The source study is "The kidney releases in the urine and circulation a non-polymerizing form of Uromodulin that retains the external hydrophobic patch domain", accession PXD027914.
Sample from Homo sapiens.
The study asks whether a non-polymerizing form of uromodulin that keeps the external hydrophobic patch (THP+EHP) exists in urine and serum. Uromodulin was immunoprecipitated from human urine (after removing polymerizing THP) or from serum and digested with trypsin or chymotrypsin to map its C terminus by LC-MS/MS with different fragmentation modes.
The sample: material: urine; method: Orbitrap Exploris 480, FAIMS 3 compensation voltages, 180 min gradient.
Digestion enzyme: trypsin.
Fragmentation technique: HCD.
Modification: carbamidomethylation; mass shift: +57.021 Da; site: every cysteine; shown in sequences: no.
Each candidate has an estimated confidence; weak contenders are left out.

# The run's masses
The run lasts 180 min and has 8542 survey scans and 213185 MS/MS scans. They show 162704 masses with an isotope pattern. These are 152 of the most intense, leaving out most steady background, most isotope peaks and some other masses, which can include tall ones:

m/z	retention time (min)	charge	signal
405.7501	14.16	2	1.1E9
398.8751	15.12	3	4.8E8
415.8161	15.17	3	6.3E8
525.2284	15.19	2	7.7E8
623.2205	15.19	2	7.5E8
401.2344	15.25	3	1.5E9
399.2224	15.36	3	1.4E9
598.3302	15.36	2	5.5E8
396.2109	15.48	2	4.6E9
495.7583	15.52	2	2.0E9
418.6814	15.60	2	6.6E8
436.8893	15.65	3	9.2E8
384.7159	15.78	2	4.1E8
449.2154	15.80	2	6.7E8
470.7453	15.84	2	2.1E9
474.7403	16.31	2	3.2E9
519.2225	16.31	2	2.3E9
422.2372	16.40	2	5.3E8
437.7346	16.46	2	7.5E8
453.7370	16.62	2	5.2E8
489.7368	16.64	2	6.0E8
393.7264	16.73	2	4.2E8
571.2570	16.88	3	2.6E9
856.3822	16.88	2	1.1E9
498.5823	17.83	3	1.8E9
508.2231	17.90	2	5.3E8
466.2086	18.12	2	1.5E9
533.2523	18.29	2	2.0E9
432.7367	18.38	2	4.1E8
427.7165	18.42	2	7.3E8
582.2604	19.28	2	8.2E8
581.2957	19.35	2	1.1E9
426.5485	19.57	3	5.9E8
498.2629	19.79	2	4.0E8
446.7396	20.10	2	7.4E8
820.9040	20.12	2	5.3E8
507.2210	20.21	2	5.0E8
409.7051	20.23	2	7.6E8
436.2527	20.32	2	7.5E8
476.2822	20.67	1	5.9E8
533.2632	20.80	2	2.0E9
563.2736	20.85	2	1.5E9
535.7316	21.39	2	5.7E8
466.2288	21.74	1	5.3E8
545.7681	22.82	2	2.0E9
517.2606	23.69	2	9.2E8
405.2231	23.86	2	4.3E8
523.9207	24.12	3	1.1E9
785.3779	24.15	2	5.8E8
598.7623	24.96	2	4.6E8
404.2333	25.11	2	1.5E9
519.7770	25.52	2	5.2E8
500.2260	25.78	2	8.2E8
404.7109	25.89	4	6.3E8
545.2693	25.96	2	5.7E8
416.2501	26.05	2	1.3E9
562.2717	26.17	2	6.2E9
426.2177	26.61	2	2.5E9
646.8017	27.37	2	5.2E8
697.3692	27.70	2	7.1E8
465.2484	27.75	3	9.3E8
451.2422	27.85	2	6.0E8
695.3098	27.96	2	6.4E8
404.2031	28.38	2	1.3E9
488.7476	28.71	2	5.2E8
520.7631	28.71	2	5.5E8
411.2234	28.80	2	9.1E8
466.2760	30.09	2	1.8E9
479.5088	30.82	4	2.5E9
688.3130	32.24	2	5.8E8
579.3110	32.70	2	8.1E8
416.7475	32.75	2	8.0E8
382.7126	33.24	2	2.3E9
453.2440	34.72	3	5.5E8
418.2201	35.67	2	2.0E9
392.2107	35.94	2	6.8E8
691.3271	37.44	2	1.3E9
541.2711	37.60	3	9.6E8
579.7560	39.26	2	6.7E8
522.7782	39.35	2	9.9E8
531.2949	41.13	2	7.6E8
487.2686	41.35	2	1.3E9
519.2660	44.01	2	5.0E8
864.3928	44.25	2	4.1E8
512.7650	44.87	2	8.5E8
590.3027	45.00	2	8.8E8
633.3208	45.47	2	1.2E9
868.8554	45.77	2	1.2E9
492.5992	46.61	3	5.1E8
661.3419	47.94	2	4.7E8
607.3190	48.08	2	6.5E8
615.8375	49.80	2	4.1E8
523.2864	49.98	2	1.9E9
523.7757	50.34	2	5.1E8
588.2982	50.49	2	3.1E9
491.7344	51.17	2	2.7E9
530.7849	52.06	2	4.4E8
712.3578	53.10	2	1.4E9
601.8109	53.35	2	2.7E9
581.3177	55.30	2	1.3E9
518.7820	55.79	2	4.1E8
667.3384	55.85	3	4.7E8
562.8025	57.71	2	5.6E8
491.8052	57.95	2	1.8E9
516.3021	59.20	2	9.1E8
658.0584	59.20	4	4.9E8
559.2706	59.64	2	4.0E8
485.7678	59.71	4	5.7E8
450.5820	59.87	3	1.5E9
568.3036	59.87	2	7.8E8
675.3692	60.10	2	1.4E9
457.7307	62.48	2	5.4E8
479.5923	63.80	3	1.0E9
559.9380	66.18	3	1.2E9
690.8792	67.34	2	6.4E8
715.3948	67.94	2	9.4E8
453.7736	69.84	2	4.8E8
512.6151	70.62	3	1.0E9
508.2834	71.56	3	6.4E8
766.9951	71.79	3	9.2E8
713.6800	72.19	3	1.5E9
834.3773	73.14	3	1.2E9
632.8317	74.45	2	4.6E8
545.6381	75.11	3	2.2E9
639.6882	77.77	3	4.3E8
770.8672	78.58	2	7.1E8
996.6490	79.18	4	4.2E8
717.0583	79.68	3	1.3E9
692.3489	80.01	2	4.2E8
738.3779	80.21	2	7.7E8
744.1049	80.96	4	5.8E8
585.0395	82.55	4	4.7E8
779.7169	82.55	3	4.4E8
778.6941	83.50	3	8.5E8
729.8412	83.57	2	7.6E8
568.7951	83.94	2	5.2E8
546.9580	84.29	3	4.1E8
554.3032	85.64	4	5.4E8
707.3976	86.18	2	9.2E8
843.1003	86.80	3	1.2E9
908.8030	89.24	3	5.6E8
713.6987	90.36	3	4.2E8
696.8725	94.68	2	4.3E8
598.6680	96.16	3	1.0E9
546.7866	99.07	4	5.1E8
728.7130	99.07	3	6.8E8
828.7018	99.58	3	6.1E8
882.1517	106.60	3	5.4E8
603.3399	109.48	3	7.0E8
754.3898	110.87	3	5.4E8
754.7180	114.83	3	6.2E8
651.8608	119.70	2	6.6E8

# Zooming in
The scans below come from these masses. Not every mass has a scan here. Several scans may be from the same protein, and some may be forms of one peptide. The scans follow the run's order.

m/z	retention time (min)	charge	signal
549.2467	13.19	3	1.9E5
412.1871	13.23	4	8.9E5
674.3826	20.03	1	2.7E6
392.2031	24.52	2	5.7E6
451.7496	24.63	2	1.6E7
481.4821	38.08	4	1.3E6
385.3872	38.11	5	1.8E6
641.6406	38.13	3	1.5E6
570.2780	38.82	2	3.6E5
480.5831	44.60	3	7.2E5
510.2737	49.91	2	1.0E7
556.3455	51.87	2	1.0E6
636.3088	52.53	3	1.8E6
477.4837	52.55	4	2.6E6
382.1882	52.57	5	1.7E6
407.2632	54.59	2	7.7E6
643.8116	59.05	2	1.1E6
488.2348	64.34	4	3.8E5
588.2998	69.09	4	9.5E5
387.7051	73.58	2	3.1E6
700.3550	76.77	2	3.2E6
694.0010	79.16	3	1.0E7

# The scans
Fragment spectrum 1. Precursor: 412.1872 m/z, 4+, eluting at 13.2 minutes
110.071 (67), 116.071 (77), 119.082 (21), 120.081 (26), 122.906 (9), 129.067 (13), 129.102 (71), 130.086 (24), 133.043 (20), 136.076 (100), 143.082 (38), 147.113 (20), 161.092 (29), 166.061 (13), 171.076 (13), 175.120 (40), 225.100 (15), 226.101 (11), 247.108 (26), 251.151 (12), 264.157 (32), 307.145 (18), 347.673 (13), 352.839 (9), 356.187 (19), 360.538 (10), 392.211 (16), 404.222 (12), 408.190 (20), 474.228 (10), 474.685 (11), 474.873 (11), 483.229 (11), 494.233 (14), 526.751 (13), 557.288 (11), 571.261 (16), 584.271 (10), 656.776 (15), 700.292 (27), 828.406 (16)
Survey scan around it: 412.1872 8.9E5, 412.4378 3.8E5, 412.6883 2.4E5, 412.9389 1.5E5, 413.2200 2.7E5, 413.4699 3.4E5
First choice: STQYNSHKEYTCK
Confidence in the match: high
Competing matches: n/a
Identified fragments:
- 110.071: immonium H
- 129.102: y1-H2O+
- 130.086: y1-NH3+
- 133.043: immonium C(cam)
- 136.076: immonium Y
- 147.113: y1+
- 161.092: a2+
- 171.076: b2-H2O+
- 225.100: internal-SH
- 307.145: y2+
- 408.190: y3+
- 474.228: y7-H2O++
- 483.229: y7++
- 526.751: y8++
- 571.261: y4+
- 656.776: y10-NH3++
- 700.292: y5+
- 828.406: y6+

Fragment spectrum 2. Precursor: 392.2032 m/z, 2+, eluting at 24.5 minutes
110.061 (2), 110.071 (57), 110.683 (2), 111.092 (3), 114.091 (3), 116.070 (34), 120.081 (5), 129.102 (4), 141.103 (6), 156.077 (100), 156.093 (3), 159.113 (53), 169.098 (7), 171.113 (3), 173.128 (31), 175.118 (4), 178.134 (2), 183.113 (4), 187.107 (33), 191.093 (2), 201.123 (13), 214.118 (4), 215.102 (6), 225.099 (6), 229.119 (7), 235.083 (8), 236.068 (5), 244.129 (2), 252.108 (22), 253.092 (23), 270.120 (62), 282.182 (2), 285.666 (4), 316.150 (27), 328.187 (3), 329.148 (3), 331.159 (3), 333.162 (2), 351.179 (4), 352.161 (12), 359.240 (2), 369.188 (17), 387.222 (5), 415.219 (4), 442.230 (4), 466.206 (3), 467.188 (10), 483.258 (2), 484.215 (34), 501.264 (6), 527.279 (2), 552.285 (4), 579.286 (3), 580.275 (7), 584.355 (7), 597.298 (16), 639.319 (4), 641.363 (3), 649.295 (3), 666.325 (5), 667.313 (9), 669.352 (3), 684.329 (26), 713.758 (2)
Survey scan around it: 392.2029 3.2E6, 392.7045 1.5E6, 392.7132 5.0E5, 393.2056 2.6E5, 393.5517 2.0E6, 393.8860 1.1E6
First choice: VSLDVNH
Confidence in the match: high
Competing matches: n/a
Identified fragments:
- 110.071: immonium H
- 156.077: y1+
- 159.113: a2+
- 169.098: b2-H2O+
- 173.128: internal-SL-CO
- 183.113: internal-SL-H2O
- 187.107: b2+
- 201.123: internal-SL
- 214.118: internal-VN
- 215.102: internal-DV
- 229.119: internal-LD
- 252.108: y2-H2O+
- 253.092: y2-NH3+
- 270.120: y2+
- 282.182: b3-H2O+
- 316.150: internal-SLD
- 328.187: internal-LDV
- 329.148: internal-DVN
- 351.179: y3-H2O+
- 352.161: y3-NH3+
- 369.188: y3+
- 387.222: a4+
- 415.219: b4+
- 442.230: internal-LDVN
- 466.206: y4-H2O+
- 467.188: y4-NH3+
- 484.215: y4+
- 579.286: y5-H2O+
- 580.275: y5-NH3+
- 597.298: y5+
- 666.325: y6-H2O+
- 684.329: y6+

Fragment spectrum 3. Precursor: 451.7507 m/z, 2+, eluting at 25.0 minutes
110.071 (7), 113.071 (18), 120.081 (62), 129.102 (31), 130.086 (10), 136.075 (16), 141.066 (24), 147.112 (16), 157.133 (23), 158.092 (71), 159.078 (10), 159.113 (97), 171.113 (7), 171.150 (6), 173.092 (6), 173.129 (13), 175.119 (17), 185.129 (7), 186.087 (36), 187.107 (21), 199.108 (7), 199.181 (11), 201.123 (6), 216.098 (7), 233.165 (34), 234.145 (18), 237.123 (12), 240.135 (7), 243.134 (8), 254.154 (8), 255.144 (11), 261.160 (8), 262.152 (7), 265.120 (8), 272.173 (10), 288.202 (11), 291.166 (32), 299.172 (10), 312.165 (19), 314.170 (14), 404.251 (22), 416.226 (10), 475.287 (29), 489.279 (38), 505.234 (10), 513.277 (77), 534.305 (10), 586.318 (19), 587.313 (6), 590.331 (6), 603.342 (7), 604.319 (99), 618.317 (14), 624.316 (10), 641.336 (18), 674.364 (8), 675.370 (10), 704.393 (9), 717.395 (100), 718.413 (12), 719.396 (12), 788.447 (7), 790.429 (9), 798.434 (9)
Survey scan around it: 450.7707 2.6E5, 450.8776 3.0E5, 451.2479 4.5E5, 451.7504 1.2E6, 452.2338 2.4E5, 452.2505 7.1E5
First choice: NAIEALGSK
Confidence in the match: high
Competing matches: n/a
Identified fragments:
- 129.102: y1-H2O+
- 130.086: y1-NH3+
- 147.112: y1+
- 158.092: a2+
- 186.087: b2+
- 234.145: y2+
- 291.166: y3+
- 299.172: b3+
- 314.170: internal-AIE
- 404.251: y4+
- 475.287: y5+
- 586.318: y6-H2O+
- 587.313: y6-NH3+
- 604.319: y6+
- 788.447: y8+

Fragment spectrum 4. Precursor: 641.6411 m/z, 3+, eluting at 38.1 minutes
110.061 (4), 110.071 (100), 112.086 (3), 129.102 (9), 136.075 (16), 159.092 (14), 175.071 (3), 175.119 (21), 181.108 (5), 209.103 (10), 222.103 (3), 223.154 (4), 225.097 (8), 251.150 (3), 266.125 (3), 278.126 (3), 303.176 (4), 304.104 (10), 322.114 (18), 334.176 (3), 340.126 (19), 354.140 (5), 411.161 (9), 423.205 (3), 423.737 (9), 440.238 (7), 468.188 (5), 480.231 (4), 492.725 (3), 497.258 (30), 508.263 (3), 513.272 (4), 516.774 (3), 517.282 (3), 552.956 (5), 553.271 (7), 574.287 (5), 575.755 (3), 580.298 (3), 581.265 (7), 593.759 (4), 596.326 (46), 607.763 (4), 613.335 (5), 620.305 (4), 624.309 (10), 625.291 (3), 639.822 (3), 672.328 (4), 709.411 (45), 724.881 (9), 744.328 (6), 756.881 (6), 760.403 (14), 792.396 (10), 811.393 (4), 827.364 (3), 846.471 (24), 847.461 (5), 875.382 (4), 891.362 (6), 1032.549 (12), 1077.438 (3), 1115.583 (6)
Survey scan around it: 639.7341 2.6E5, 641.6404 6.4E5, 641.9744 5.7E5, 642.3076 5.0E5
First choice: DSHAGLYM(ox)WHLVGHQR
Confidence in the match: high
Competing matches: n/a
Identified fragments:
- 110.071: immonium H
- 112.086: immonium R-NH3
- 136.075: immonium Y
- 159.092: immonium W
- 175.071: a2+
- 175.119: y1+
- 181.108: internal-HA-CO
- 209.103: internal-HA
- 223.154: internal-HL-CO
- 225.097: internal-SH
- 251.150: internal-HL
- 266.125: internal-HQ
- 303.176: y2+
- 322.114: b3-H2O+
- 334.176: internal-GLY
- 340.126: b3+
- 411.161: b4+
- 423.205: y3-NH3+
- 423.737: y7++
- 440.238: y3+
- 468.188: b5+
- 480.231: y4-NH3+
- 497.258: y4+
- 508.263: y8-NH3++
- 516.774: y8++
- 553.271: a6+
- 574.287: y14+++
- 581.265: b6+
- 596.326: y5+
- 607.763: b10++
- 620.305: prec-CH4SO+++
- 709.411: y6+
- 724.881: y12-CH4SO++
- 744.328: b7+
- 756.881: y12++
- 760.403: y13-CH4SO++
- 792.396: y13++
- 827.364: b8-CH4SO+
- 846.471: y7+
- 891.362: b8+
- 1032.549: y8+
- 1077.438: b9+
- 1115.583: y9-CH4SO+

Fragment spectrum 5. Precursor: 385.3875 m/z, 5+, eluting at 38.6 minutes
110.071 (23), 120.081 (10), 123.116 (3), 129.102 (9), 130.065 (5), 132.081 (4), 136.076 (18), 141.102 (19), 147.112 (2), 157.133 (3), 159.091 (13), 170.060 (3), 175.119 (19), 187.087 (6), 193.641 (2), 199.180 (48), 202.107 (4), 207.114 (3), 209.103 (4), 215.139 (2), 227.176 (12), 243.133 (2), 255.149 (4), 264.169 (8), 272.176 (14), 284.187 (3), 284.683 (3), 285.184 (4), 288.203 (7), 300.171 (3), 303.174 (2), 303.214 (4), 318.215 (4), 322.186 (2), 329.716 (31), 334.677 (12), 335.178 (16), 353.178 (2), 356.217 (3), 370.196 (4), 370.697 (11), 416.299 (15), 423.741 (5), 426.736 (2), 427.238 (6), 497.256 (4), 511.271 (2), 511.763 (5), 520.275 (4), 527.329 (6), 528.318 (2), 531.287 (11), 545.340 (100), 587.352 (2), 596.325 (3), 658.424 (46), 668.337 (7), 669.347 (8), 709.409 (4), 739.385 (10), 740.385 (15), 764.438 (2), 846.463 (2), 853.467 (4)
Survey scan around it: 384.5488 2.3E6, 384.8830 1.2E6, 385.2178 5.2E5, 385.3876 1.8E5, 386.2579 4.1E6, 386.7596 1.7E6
The same neutral mass as scan 4, at another charge. Recurring here: that scan's y1+, y2+, y4+, y5+, y6+, y7+ and y7++.
First choice: DSHAGLYM(ox)WHLVGHQR
Confidence in the match: fairly high
Competing matches: n/a
Identified fragments:
- 110.071: immonium H
- 136.076: immonium Y
- 159.091: immonium W
- 175.119: y1+
- 303.174: y2+
- 423.741: y7++
- 497.256: y4+
- 596.325: y5+
- 709.409: y6+
- 846.463: y7+

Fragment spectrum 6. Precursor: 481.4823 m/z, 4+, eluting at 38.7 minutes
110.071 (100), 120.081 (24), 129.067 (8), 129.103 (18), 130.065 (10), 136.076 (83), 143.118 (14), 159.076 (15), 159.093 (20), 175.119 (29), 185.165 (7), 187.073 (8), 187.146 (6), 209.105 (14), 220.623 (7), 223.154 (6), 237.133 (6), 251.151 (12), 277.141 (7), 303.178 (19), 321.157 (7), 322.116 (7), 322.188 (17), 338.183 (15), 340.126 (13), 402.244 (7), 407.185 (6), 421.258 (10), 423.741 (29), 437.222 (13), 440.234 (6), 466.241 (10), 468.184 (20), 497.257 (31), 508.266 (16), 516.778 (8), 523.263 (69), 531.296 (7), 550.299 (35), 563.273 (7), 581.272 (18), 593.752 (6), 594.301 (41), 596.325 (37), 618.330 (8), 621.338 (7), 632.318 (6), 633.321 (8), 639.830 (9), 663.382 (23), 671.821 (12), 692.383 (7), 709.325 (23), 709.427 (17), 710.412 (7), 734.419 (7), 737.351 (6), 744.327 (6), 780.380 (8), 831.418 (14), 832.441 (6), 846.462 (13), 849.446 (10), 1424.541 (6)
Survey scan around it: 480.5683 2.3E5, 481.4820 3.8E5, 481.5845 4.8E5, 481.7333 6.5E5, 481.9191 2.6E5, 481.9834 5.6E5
The same neutral mass as scan 5, at another charge and at about the same time. Recurring here: that scan's y1+, y2+, y4+, y5+, y7+ and y7++.
First choice: DSHAGLYM(ox)WHLVGHQR
Confidence in the match: high
Competing matches: n/a
Identified fragments:
- 110.071: immonium H
- 129.067: internal-AG
- 136.076: immonium Y
- 159.093: immonium W
- 175.119: y1+
- 209.105: internal-HA
- 220.623: y3++
- 223.154: internal-HL-CO
- 251.151: internal-HL
- 303.178: y2+
- 322.116: b3-H2O+
- 340.126: b3+
- 423.741: y7++
- 440.234: y3+
- 468.184: b5+
- 497.257: y4+
- 508.266: y8-NH3++
- 516.778: y8++
- 581.272: b6+
- 596.325: y5+
- 639.830: y10-CH4SO++
- 671.821: y10++
- 692.383: y6-NH3+
- 744.327: b7+
- 846.462: y7+
Probable co-eluting peptide: IAHVELADAGQYR (3+, m/z 481.58): b3+ 322.188, y2+ 338.183, b4+ 421.258, y3+ 466.241, y4+ 523.263, b5+ 550.299, y5+ 594.301, b6+ 663.382, y6+ 709.325, b7+ 734.419, b8+ 849.446

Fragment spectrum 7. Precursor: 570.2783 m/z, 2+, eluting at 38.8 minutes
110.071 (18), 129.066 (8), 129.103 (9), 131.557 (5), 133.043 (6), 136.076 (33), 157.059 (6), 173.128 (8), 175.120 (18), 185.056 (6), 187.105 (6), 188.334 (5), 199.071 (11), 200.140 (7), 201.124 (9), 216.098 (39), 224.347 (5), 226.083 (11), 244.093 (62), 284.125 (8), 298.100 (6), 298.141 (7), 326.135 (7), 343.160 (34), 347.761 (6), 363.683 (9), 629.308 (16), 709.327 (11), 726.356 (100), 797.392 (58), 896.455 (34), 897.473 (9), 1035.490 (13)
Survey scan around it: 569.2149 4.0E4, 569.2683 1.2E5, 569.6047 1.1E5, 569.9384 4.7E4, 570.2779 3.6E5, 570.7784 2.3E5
First choice: NEVAPGYFSR
Confidence in the match: high
Competing matches: n/a
Identified fragments:
- 136.076: immonium Y
- 175.120: y1+
- 216.098: a2+
- 226.083: b2-H2O+
- 244.093: b2+
- 326.135: b3-NH3+
- 343.160: b3+
- 363.683: y6++
- 629.308: y5+
- 709.327: y6-NH3+
- 726.356: y6+
- 797.392: y7+
- 896.455: y8+

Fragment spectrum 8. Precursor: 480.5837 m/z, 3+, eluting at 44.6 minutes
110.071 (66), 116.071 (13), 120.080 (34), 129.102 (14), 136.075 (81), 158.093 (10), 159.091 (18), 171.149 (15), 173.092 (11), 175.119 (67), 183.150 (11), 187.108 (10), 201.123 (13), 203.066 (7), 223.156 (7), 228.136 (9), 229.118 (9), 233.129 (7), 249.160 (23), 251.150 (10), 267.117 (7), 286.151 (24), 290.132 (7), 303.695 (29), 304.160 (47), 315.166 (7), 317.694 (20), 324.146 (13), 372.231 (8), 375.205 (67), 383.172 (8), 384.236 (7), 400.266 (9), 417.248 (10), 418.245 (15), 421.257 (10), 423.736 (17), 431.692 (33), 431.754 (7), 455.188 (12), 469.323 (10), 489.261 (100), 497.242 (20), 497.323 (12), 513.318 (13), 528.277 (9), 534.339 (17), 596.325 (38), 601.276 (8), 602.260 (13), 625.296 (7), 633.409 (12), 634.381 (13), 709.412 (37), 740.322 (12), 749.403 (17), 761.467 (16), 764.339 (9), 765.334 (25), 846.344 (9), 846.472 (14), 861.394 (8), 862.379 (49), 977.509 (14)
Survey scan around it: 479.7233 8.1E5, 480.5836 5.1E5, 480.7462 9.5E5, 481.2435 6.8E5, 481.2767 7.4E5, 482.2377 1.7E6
Compared with scan 6, this peptide measures about 483.17 Da lighter. The peaks in common include scan 6's y1+, y5+, y7+ and y7++.
First choice: LYMWHLVGHQR
Confidence in the match: medium
Competing matches: n/a
Identified fragments:
- 110.071: immonium H
- 136.075: immonium Y
- 158.093: y1-NH3+
- 159.091: immonium W
- 175.119: y1+
- 249.160: a2+
- 286.151: y2-NH3+
- 423.736: y7++
- 455.188: internal-MWH
- 596.325: y5+
- 709.412: y6+
- 846.472: y7+

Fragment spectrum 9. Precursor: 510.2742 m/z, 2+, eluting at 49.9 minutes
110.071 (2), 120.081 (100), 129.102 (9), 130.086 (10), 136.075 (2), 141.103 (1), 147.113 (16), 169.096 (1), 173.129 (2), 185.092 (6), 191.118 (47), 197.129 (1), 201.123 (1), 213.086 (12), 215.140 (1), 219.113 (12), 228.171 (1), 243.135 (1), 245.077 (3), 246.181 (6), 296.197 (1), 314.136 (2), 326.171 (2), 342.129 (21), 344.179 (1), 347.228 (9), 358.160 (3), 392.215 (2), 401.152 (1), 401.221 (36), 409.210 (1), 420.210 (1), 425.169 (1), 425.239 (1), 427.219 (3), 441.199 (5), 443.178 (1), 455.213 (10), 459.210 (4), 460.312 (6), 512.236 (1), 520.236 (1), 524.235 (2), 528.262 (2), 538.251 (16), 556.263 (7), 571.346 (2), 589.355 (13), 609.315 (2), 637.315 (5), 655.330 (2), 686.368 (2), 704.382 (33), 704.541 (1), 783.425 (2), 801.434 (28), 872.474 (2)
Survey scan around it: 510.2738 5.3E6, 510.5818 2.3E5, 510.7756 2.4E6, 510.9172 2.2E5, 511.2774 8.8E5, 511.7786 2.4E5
First choice: FAPDELTVK
Confidence in the match: high
Competing matches: n/a
Identified fragments:
- 120.081: immonium F
- 129.102: y1-H2O+
- 130.086: y1-NH3+
- 141.103: internal-AP-CO
- 147.113: y1+
- 169.096: internal-AP
- 173.129: internal-TV-CO
- 185.092: internal-PD-CO
- 191.118: a2+
- 197.129: internal-LT-H2O
- 201.123: internal-TV
- 213.086: internal-PD
- 215.140: internal-LT
- 219.113: b2+
- 228.171: y2-H2O+
- 243.135: internal-EL
- 245.077: internal-DE
- 246.181: y2+
- 342.129: internal-PDE
- 344.179: y6-NH3++
- 347.228: y3+
- 358.160: internal-DEL
- 392.215: y7-H2O++
- 401.221: y7++
- 455.213: internal-PDEL
- 459.210: internal-DELT
- 460.312: y4+
- 556.263: internal-PDELT
- 571.346: y5-H2O+
- 589.355: y5+
- 655.330: internal-PDELTV
- 686.368: y6-H2O+
- 704.382: y6+
- 783.425: y7-H2O+
- 801.434: y7+
- 872.474: y8+

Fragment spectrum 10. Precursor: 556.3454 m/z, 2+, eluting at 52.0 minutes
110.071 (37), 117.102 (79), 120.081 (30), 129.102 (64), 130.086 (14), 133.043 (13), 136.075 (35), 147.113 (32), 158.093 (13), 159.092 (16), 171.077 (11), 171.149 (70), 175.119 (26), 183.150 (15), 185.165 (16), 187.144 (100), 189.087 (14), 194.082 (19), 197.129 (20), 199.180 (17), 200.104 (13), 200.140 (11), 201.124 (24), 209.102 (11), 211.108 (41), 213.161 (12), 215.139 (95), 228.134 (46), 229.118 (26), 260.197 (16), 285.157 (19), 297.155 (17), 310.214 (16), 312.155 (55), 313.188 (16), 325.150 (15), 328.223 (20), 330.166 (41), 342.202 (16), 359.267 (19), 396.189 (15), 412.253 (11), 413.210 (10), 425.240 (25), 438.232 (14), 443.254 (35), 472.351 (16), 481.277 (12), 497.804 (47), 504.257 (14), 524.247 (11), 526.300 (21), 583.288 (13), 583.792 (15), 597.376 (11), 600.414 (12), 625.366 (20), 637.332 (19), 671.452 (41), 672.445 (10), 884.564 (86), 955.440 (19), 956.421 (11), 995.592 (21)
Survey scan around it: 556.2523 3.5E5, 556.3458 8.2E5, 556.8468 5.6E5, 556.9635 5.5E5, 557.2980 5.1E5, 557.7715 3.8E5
First choice: VQGGVAQLVIK
Confidence in the match: high
Competing matches: n/a
Identified fragments:
- 129.102: y1-H2O+
- 130.086: y1-NH3+
- 147.113: y1+
- 200.140: a2+
- 211.108: b2-NH3+
- 228.134: b2+
- 260.197: y2+
- 285.157: b3+
- 313.188: internal-AQL
- 325.150: b4-NH3+
- 359.267: y3+
- 472.351: y4+
- 600.414: y5+
- 671.452: y6+
- 884.564: y9+
- 995.592: y10-NH3+

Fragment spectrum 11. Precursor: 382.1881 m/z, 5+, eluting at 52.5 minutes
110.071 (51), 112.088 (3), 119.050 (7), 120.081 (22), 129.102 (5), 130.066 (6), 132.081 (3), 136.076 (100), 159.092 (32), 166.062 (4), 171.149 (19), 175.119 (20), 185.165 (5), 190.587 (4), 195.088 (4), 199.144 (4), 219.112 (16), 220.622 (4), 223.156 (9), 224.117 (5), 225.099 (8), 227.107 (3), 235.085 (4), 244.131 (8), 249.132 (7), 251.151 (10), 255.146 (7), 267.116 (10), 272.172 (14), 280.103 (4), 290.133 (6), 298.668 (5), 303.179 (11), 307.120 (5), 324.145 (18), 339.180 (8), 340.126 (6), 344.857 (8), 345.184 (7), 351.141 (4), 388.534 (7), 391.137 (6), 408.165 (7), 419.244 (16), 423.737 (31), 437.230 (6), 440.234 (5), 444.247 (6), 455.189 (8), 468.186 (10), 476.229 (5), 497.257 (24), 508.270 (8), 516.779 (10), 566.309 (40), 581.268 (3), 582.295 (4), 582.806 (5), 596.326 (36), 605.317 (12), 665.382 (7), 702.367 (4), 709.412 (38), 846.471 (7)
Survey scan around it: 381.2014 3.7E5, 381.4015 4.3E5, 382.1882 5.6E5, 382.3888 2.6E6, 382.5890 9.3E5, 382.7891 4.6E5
Against scan 6, this peptide measures about 16.00 Da lighter. Shared peaks include that scan's y2+, y3+, y3++, y4+, y5+, y7+, y7++ and y8++.
First choice: DSHAGLYMWHLVGHQR
Confidence in the match: high
Competing matches: n/a
Identified fragments:
- 110.071: immonium H
- 112.088: immonium R-NH3
- 136.076: immonium Y
- 159.092: immonium W
- 175.119: y1+
- 195.088: internal-GH
- 220.622: y3++
- 223.156: internal-HL-CO
- 225.099: internal-SH
- 249.132: y4++
- 251.151: internal-HL
- 298.668: y5++
- 303.179: y2+
- 324.145: internal-WH
- 340.126: b3+
- 344.857: y8+++
- 388.534: y9+++
- 423.737: y7++
- 437.230: internal-WHL
- 440.234: y3+
- 455.189: internal-MWH
- 468.186: b5+
- 497.257: y4+
- 508.270: y8-NH3++
- 516.779: y8++
- 581.268: b6+
- 582.295: y9++
- 596.326: y5+
- 709.412: y6+
- 846.471: y7+

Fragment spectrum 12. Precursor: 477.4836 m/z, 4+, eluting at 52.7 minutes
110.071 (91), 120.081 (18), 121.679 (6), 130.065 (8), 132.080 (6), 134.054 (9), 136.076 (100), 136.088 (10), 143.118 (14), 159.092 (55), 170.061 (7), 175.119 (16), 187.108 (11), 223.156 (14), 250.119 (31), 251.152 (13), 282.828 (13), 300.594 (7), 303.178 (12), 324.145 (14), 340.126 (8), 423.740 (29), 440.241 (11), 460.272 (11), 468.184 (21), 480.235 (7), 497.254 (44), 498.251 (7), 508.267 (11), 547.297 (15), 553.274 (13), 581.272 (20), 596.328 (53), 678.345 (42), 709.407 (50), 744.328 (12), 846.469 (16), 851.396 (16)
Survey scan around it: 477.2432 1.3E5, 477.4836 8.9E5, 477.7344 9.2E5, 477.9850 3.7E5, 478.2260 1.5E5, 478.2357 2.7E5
The same neutral mass as scan 11, in a different charge state and at about the same time. Recurring here: that scan's y1+, y2+, y3+, y4+, y5+, y6+, y7+ and y7++.
First choice: DSHAGLYMWHLVGHQR
Confidence in the match: high
Competing matches: n/a
Identified fragments:
- 110.071: immonium H
- 136.076: immonium Y
- 159.092: immonium W
- 175.119: y1+
- 223.156: internal-HL-CO
- 251.152: internal-HL
- 282.828: y7+++
- 303.178: y2+
- 324.145: internal-WH
- 340.126: b3+
- 423.740: y7++
- 440.241: y3+
- 468.184: b5+
- 480.235: y4-NH3+
- 497.254: y4+
- 508.267: y8-NH3++
- 553.274: a6+
- 581.272: b6+
- 596.328: y5+
- 709.407: y6+
- 744.328: b7+
- 846.469: y7+

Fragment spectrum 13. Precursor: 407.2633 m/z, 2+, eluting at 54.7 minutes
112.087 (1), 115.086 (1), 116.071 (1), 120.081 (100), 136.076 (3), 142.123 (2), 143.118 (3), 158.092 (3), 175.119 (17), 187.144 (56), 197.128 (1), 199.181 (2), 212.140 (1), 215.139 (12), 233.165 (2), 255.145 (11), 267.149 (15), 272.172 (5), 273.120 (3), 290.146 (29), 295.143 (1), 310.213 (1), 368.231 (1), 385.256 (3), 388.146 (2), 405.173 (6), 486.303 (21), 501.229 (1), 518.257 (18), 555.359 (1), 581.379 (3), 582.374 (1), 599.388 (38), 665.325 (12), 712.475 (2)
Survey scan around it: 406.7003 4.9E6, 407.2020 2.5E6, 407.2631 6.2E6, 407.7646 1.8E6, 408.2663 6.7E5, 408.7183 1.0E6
First choice: ITLTPLR
Confidence in the match: fairly high
Competing matches: ITLTLPR [very low]
Identified fragments under the best match:
- 112.087: immonium R-NH3
- 158.092: y1-NH3+
- 175.119: y1+
- 187.144: a2+
- 197.128: b2-H2O+
- 215.139: b2+
- 310.213: b3-H2O+
- 368.231: y3-NH3+
- 385.256: y3+
- 486.303: y4+
- 581.379: y5-H2O+
- 599.388: y5+

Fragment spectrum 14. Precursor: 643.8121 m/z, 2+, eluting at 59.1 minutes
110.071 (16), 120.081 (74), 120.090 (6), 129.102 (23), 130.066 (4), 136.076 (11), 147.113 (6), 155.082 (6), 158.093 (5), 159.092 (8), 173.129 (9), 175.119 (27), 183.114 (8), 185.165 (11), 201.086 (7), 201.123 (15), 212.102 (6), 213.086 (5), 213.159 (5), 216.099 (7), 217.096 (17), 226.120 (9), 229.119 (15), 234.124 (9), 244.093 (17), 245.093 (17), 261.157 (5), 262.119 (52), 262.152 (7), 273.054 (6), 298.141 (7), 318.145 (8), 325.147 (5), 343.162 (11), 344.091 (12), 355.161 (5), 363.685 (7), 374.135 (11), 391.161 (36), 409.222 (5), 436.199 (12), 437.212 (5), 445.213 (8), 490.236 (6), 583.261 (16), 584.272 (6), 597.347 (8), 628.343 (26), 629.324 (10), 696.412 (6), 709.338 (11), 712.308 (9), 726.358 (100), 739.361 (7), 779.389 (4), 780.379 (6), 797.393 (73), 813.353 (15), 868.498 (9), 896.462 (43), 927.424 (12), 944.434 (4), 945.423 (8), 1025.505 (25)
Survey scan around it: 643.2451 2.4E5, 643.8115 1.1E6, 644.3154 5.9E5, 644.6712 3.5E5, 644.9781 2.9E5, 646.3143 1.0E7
Relative to scan 7, this peptide measures about 147.07 Da heavier. Shared peaks include that scan's y1+, y6+, y6++, y7+ and y8+. Shifted by that mass: that scan's b2+ to 391.161 (b3+ here), b3+ to 490.236 (b4+ here).
First choice: FNEVAPGYFSR
Confidence in the match: high
Competing matches: n/a
Identified fragments:
- 120.081: immonium F
- 136.076: immonium Y
- 155.082: internal-PG
- 158.093: y1-NH3+
- 175.119: y1+
- 201.123: internal-EV-CO
- 216.099: internal-NE-CO
- 226.120: internal-APG
- 229.119: internal-EV
- 234.124: a2+
- 244.093: internal-NE
- 245.093: b2-NH3+
- 262.119: b2+
- 262.152: y2+
- 318.145: internal-PGY
- 343.162: internal-NEV
- 363.685: y6++
- 374.135: b3-NH3+
- 391.161: b3+
- 409.222: y3+
- 490.236: b4+
- 709.338: y6-NH3+
- 726.358: y6+
- 779.389: y7-H2O+
- 780.379: y7-NH3+
- 797.393: y7+
- 896.462: y8+
- 1025.505: y9+

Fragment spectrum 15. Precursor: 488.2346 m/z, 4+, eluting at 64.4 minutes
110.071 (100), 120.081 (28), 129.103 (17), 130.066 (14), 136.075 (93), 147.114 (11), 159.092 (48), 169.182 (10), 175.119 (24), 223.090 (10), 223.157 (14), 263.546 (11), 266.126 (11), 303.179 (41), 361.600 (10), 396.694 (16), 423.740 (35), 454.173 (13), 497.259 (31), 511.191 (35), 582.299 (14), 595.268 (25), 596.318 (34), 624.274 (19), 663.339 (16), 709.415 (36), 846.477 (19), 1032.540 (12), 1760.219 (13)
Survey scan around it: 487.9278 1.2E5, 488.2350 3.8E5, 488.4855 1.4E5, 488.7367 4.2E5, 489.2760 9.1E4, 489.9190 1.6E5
Against scan 12, this peptide measures about 43.00 Da heavier. Recurring here: scan 12's y1+, y2+, y4+, y5+, y6+, y7+ and y7++. Moved by the same mass: that scan's b5+ to 511.191, b6+ to 624.274.
First choice: (carb)-DSHAGLYMWHLVGHQR
Confidence in the match: fairly high
Competing matches: n/a
Identified fragments:
- 110.071: immonium H
- 136.075: immonium Y
- 159.092: immonium W
- 175.119: y1+
- 266.126: internal-HQ
- 303.179: y2+
- 423.740: y7++
- 454.173: b4+
- 497.259: y4+
- 511.191: b5+
- 582.299: y9++
- 596.318: y5+
- 624.274: b6+
- 709.415: y6+
- 846.477: y7+
- 1032.540: y8+

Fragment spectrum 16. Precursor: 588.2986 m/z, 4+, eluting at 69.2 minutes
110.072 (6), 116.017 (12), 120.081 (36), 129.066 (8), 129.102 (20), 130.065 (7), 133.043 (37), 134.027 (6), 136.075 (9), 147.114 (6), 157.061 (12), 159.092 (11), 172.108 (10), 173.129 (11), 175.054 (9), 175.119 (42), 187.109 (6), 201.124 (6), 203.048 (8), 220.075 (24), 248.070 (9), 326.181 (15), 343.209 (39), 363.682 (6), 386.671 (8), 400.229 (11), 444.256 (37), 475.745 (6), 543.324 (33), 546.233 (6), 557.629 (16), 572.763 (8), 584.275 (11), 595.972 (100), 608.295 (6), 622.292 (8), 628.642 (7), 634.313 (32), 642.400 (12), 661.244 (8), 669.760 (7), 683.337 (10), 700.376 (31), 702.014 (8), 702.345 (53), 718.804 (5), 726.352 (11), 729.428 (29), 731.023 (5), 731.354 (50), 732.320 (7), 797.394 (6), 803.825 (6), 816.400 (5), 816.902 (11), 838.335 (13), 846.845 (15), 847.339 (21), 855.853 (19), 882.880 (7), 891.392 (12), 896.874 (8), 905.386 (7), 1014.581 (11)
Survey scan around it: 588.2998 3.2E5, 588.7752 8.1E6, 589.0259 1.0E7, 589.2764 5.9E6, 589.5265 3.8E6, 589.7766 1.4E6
First choice: LRAHGQESAIFNEVAPGYFSR with an M+1 precursor
Confidence in the match: low
Competing matches: n/a
Identified fragments:
- 110.072: immonium H
- 120.081: immonium F
- 136.075: immonium Y
- 175.119: y1+
- 363.682: y6++
- 475.745: b9++
- 726.352: y6+
- 797.394: y7+

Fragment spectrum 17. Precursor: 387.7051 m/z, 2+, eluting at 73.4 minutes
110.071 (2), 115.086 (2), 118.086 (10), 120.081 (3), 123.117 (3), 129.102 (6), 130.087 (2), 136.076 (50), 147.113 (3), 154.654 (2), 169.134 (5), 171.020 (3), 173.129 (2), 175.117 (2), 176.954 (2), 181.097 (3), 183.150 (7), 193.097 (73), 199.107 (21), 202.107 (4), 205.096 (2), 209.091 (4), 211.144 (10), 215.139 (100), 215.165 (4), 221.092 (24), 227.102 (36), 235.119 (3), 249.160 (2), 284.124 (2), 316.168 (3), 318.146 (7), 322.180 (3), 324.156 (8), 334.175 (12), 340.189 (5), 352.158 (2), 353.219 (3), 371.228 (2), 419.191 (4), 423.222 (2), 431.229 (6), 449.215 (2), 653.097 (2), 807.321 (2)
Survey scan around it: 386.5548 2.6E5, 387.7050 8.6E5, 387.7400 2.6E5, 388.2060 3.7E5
First choice: GYLPEPV
Confidence in the match: fairly high
Competing matches: n/a
Identified fragments:
- 118.086: y1+
- 136.076: immonium Y
- 183.150: internal-LP-CO
- 193.097: a2+
- 199.107: internal-PE-CO
- 209.091: internal-PE-H2O
- 211.144: internal-LP
- 215.139: y2+
- 221.092: b2+
- 227.102: internal-PE
- 316.168: b3-H2O+
- 324.156: internal-PEP
- 334.175: b3+
- 340.189: internal-LPE
- 423.222: y4-H2O+
- 431.229: b4+

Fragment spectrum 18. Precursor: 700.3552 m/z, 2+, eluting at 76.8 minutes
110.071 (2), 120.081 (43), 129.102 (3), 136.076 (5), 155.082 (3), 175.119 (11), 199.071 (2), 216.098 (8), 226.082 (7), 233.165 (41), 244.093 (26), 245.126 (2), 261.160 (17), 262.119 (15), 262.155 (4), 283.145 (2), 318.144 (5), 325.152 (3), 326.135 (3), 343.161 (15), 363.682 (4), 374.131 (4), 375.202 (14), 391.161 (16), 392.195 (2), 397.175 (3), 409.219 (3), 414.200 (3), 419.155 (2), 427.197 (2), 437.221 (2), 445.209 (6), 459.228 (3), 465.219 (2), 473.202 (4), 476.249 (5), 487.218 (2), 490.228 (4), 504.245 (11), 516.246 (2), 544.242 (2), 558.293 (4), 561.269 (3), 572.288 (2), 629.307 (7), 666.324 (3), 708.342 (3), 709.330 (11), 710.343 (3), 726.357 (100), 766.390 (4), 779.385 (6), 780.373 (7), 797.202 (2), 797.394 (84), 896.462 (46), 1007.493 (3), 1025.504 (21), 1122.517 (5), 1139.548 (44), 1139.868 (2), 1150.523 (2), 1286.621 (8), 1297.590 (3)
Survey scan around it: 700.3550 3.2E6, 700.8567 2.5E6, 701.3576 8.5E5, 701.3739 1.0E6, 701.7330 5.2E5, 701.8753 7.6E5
Relative to scan 14, this peptide measures about 113.09 Da heavier. The peaks in common include scan 14's y1+, y3+, y6+, y6++, y7+, y8+ and y9+. Moved by the same mass: scan 14's b2+ to 375.202 (b3+ here), b3+ to 504.245 (b4+ here).
First choice: IFNEVAPGYFSR
Confidence in the match: high
Competing matches: n/a
Identified fragments:
- 120.081: immonium F
- 136.076: immonium Y
- 155.082: internal-PG
- 175.119: y1+
- 216.098: internal-NE-CO
- 226.082: internal-NE-H2O
- 233.165: a2+
- 244.093: internal-NE
- 245.126: y2-NH3+
- 261.160: b2+
- 262.119: internal-FN
- 318.144: internal-PGY
- 325.152: internal-NEV-H2O
- 343.161: internal-NEV
- 363.682: y6++
- 375.202: b3+
- 391.161: internal-FNE
- 392.195: y3-NH3+
- 409.219: y3+
- 414.200: internal-NEVA
- 476.249: a4+
- 487.218: b4-NH3+
- 490.228: internal-FNEV
- 504.245: b4+
- 561.269: y10-H2O++
- 572.288: y4+
- 629.307: y5+
- 708.342: y6-H2O+
- 709.330: y6-NH3+
- 726.357: y6+
- 779.385: y7-H2O+
- 780.373: y7-NH3+
- 797.394: y7+
- 896.462: y8+
- 1007.493: y9-H2O+
- 1025.504: y9+
- 1122.517: y10-NH3+
- 1139.548: y10+
- 1286.621: y11+

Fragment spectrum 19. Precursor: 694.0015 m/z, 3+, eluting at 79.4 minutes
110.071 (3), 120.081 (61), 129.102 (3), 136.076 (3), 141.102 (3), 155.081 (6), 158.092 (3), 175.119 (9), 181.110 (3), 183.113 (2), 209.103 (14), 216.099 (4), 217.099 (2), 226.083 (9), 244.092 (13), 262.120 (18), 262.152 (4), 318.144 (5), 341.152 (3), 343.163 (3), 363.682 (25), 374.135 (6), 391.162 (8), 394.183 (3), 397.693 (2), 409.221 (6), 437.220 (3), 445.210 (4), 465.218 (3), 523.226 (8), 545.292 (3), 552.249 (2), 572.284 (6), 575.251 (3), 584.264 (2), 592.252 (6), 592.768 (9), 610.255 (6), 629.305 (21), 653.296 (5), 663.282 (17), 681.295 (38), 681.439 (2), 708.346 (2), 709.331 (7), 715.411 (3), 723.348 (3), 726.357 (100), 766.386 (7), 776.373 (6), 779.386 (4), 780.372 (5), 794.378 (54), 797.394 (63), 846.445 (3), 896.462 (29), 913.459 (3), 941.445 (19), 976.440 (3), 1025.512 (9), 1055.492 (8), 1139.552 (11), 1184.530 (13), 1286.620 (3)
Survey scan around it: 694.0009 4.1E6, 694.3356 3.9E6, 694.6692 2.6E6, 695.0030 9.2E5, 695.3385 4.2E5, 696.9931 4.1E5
Compared with scan 18, the neutral mass is about 680.29 Da heavier. The peaks in common include scan 18's y5+, y6+, y6++, y7+, y8+, y9+, y10+ and y11+. Moved by the same mass: that scan's b2+ to 941.445 (b9+ here), b3+ to 1055.492 (b10+ here), b4+ to 1184.530 (b11+ here).
First choice: AHGQESAIFNEVAPGYFSR
Confidence in the match: high
Competing matches: n/a
Identified fragments:
- 110.071: immonium H
- 120.081: immonium F
- 136.076: immonium Y
- 155.081: internal-PG
- 158.092: y1-NH3+
- 175.119: y1+
- 181.110: a2+
- 209.103: b2+
- 216.099: internal-NE-CO
- 226.083: internal-NE-H2O
- 244.092: internal-NE
- 262.120: b5++
- 262.152: y2+
- 318.144: internal-PGY
- 341.152: b7++
- 343.163: internal-NEV
- 363.682: y6++
- 391.162: internal-FNE
- 394.183: b4+
- 397.693: b8++
- 409.221: y3+
- 523.226: b5+
- 552.249: internal-PGYFS
- 572.284: y4+
- 584.264: b11-NH3++
- 592.252: b6-H2O+
- 592.768: b11++
- 610.255: b6+
- 629.305: y5+
- 653.296: a7+
- 663.282: b7-H2O+
- 681.295: b7+
- 708.346: y6-H2O+
- 709.331: y6-NH3+
- 726.357: y6+
- 766.386: a8+
- 776.373: b8-H2O+
- 779.386: y14++
- 780.372: y7-NH3+
- 794.378: b8+
- 797.394: y7+
- 896.462: y8+
- 941.445: b9+
- 1025.512: y9+
- 1055.492: b10+
- 1139.552: y10+
- 1184.530: b11+
- 1286.620: y11+

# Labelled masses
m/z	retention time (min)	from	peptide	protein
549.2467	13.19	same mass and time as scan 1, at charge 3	STQYNSHKEYTCK	-
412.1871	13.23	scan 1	STQYNSHKEYTCK	-
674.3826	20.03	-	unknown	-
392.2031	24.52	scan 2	VSLDVNH	HSPB1
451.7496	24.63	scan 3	NAIEALGSK	FAM3B
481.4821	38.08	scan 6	DSHAGLYM(ox)WHLVGHQR	SECTM1
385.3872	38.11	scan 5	DSHAGLYM(ox)WHLVGHQR	SECTM1
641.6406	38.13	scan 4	DSHAGLYM(ox)WHLVGHQR	SECTM1
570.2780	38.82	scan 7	NEVAPGYFSR	SECTM1
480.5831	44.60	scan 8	LYMWHLVGHQR (uncertain)	SECTM1, if the peptide is right
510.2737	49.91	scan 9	FAPDELTVK	HSPB1
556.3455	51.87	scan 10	VQGGVAQLVIK	SECTM1
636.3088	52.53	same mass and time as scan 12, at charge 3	DSHAGLYMWHLVGHQR	SECTM1
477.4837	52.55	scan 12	DSHAGLYMWHLVGHQR	SECTM1
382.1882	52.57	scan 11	DSHAGLYMWHLVGHQR	SECTM1
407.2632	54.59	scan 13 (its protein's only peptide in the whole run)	ITLTPLR	SYNGR2 (rests on one peptide)
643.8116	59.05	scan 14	FNEVAPGYFSR	SECTM1
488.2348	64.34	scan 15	(carb)-DSHAGLYMWHLVGHQR	SECTM1
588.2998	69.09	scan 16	LRAHGQESAIFNEVAPGYFSR with an M+1 precursor (only a guess)	SECTM1, if the peptide is right
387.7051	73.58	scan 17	GYLPEPV	-
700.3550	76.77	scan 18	IFNEVAPGYFSR	SECTM1
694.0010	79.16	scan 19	AHGQESAIFNEVAPGYFSR	SECTM1

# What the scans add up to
- Scans 2 and 9: 2 peptides of Heat shock protein beta-1 (HSPB1, P04792). These scans cover residues 97-112 of its 205 residues.
- Scans 4, 5, 6, 7, 10, 11, 12, 14, 15, 18 and 19: 6 peptides of Secreted and transmembrane protein 1 (SECTM1, Q8WVN6). These scans cover residues 70-88, 95-105 and 109-124 of its 248 residues. Scans 8 and 16 may belong here too.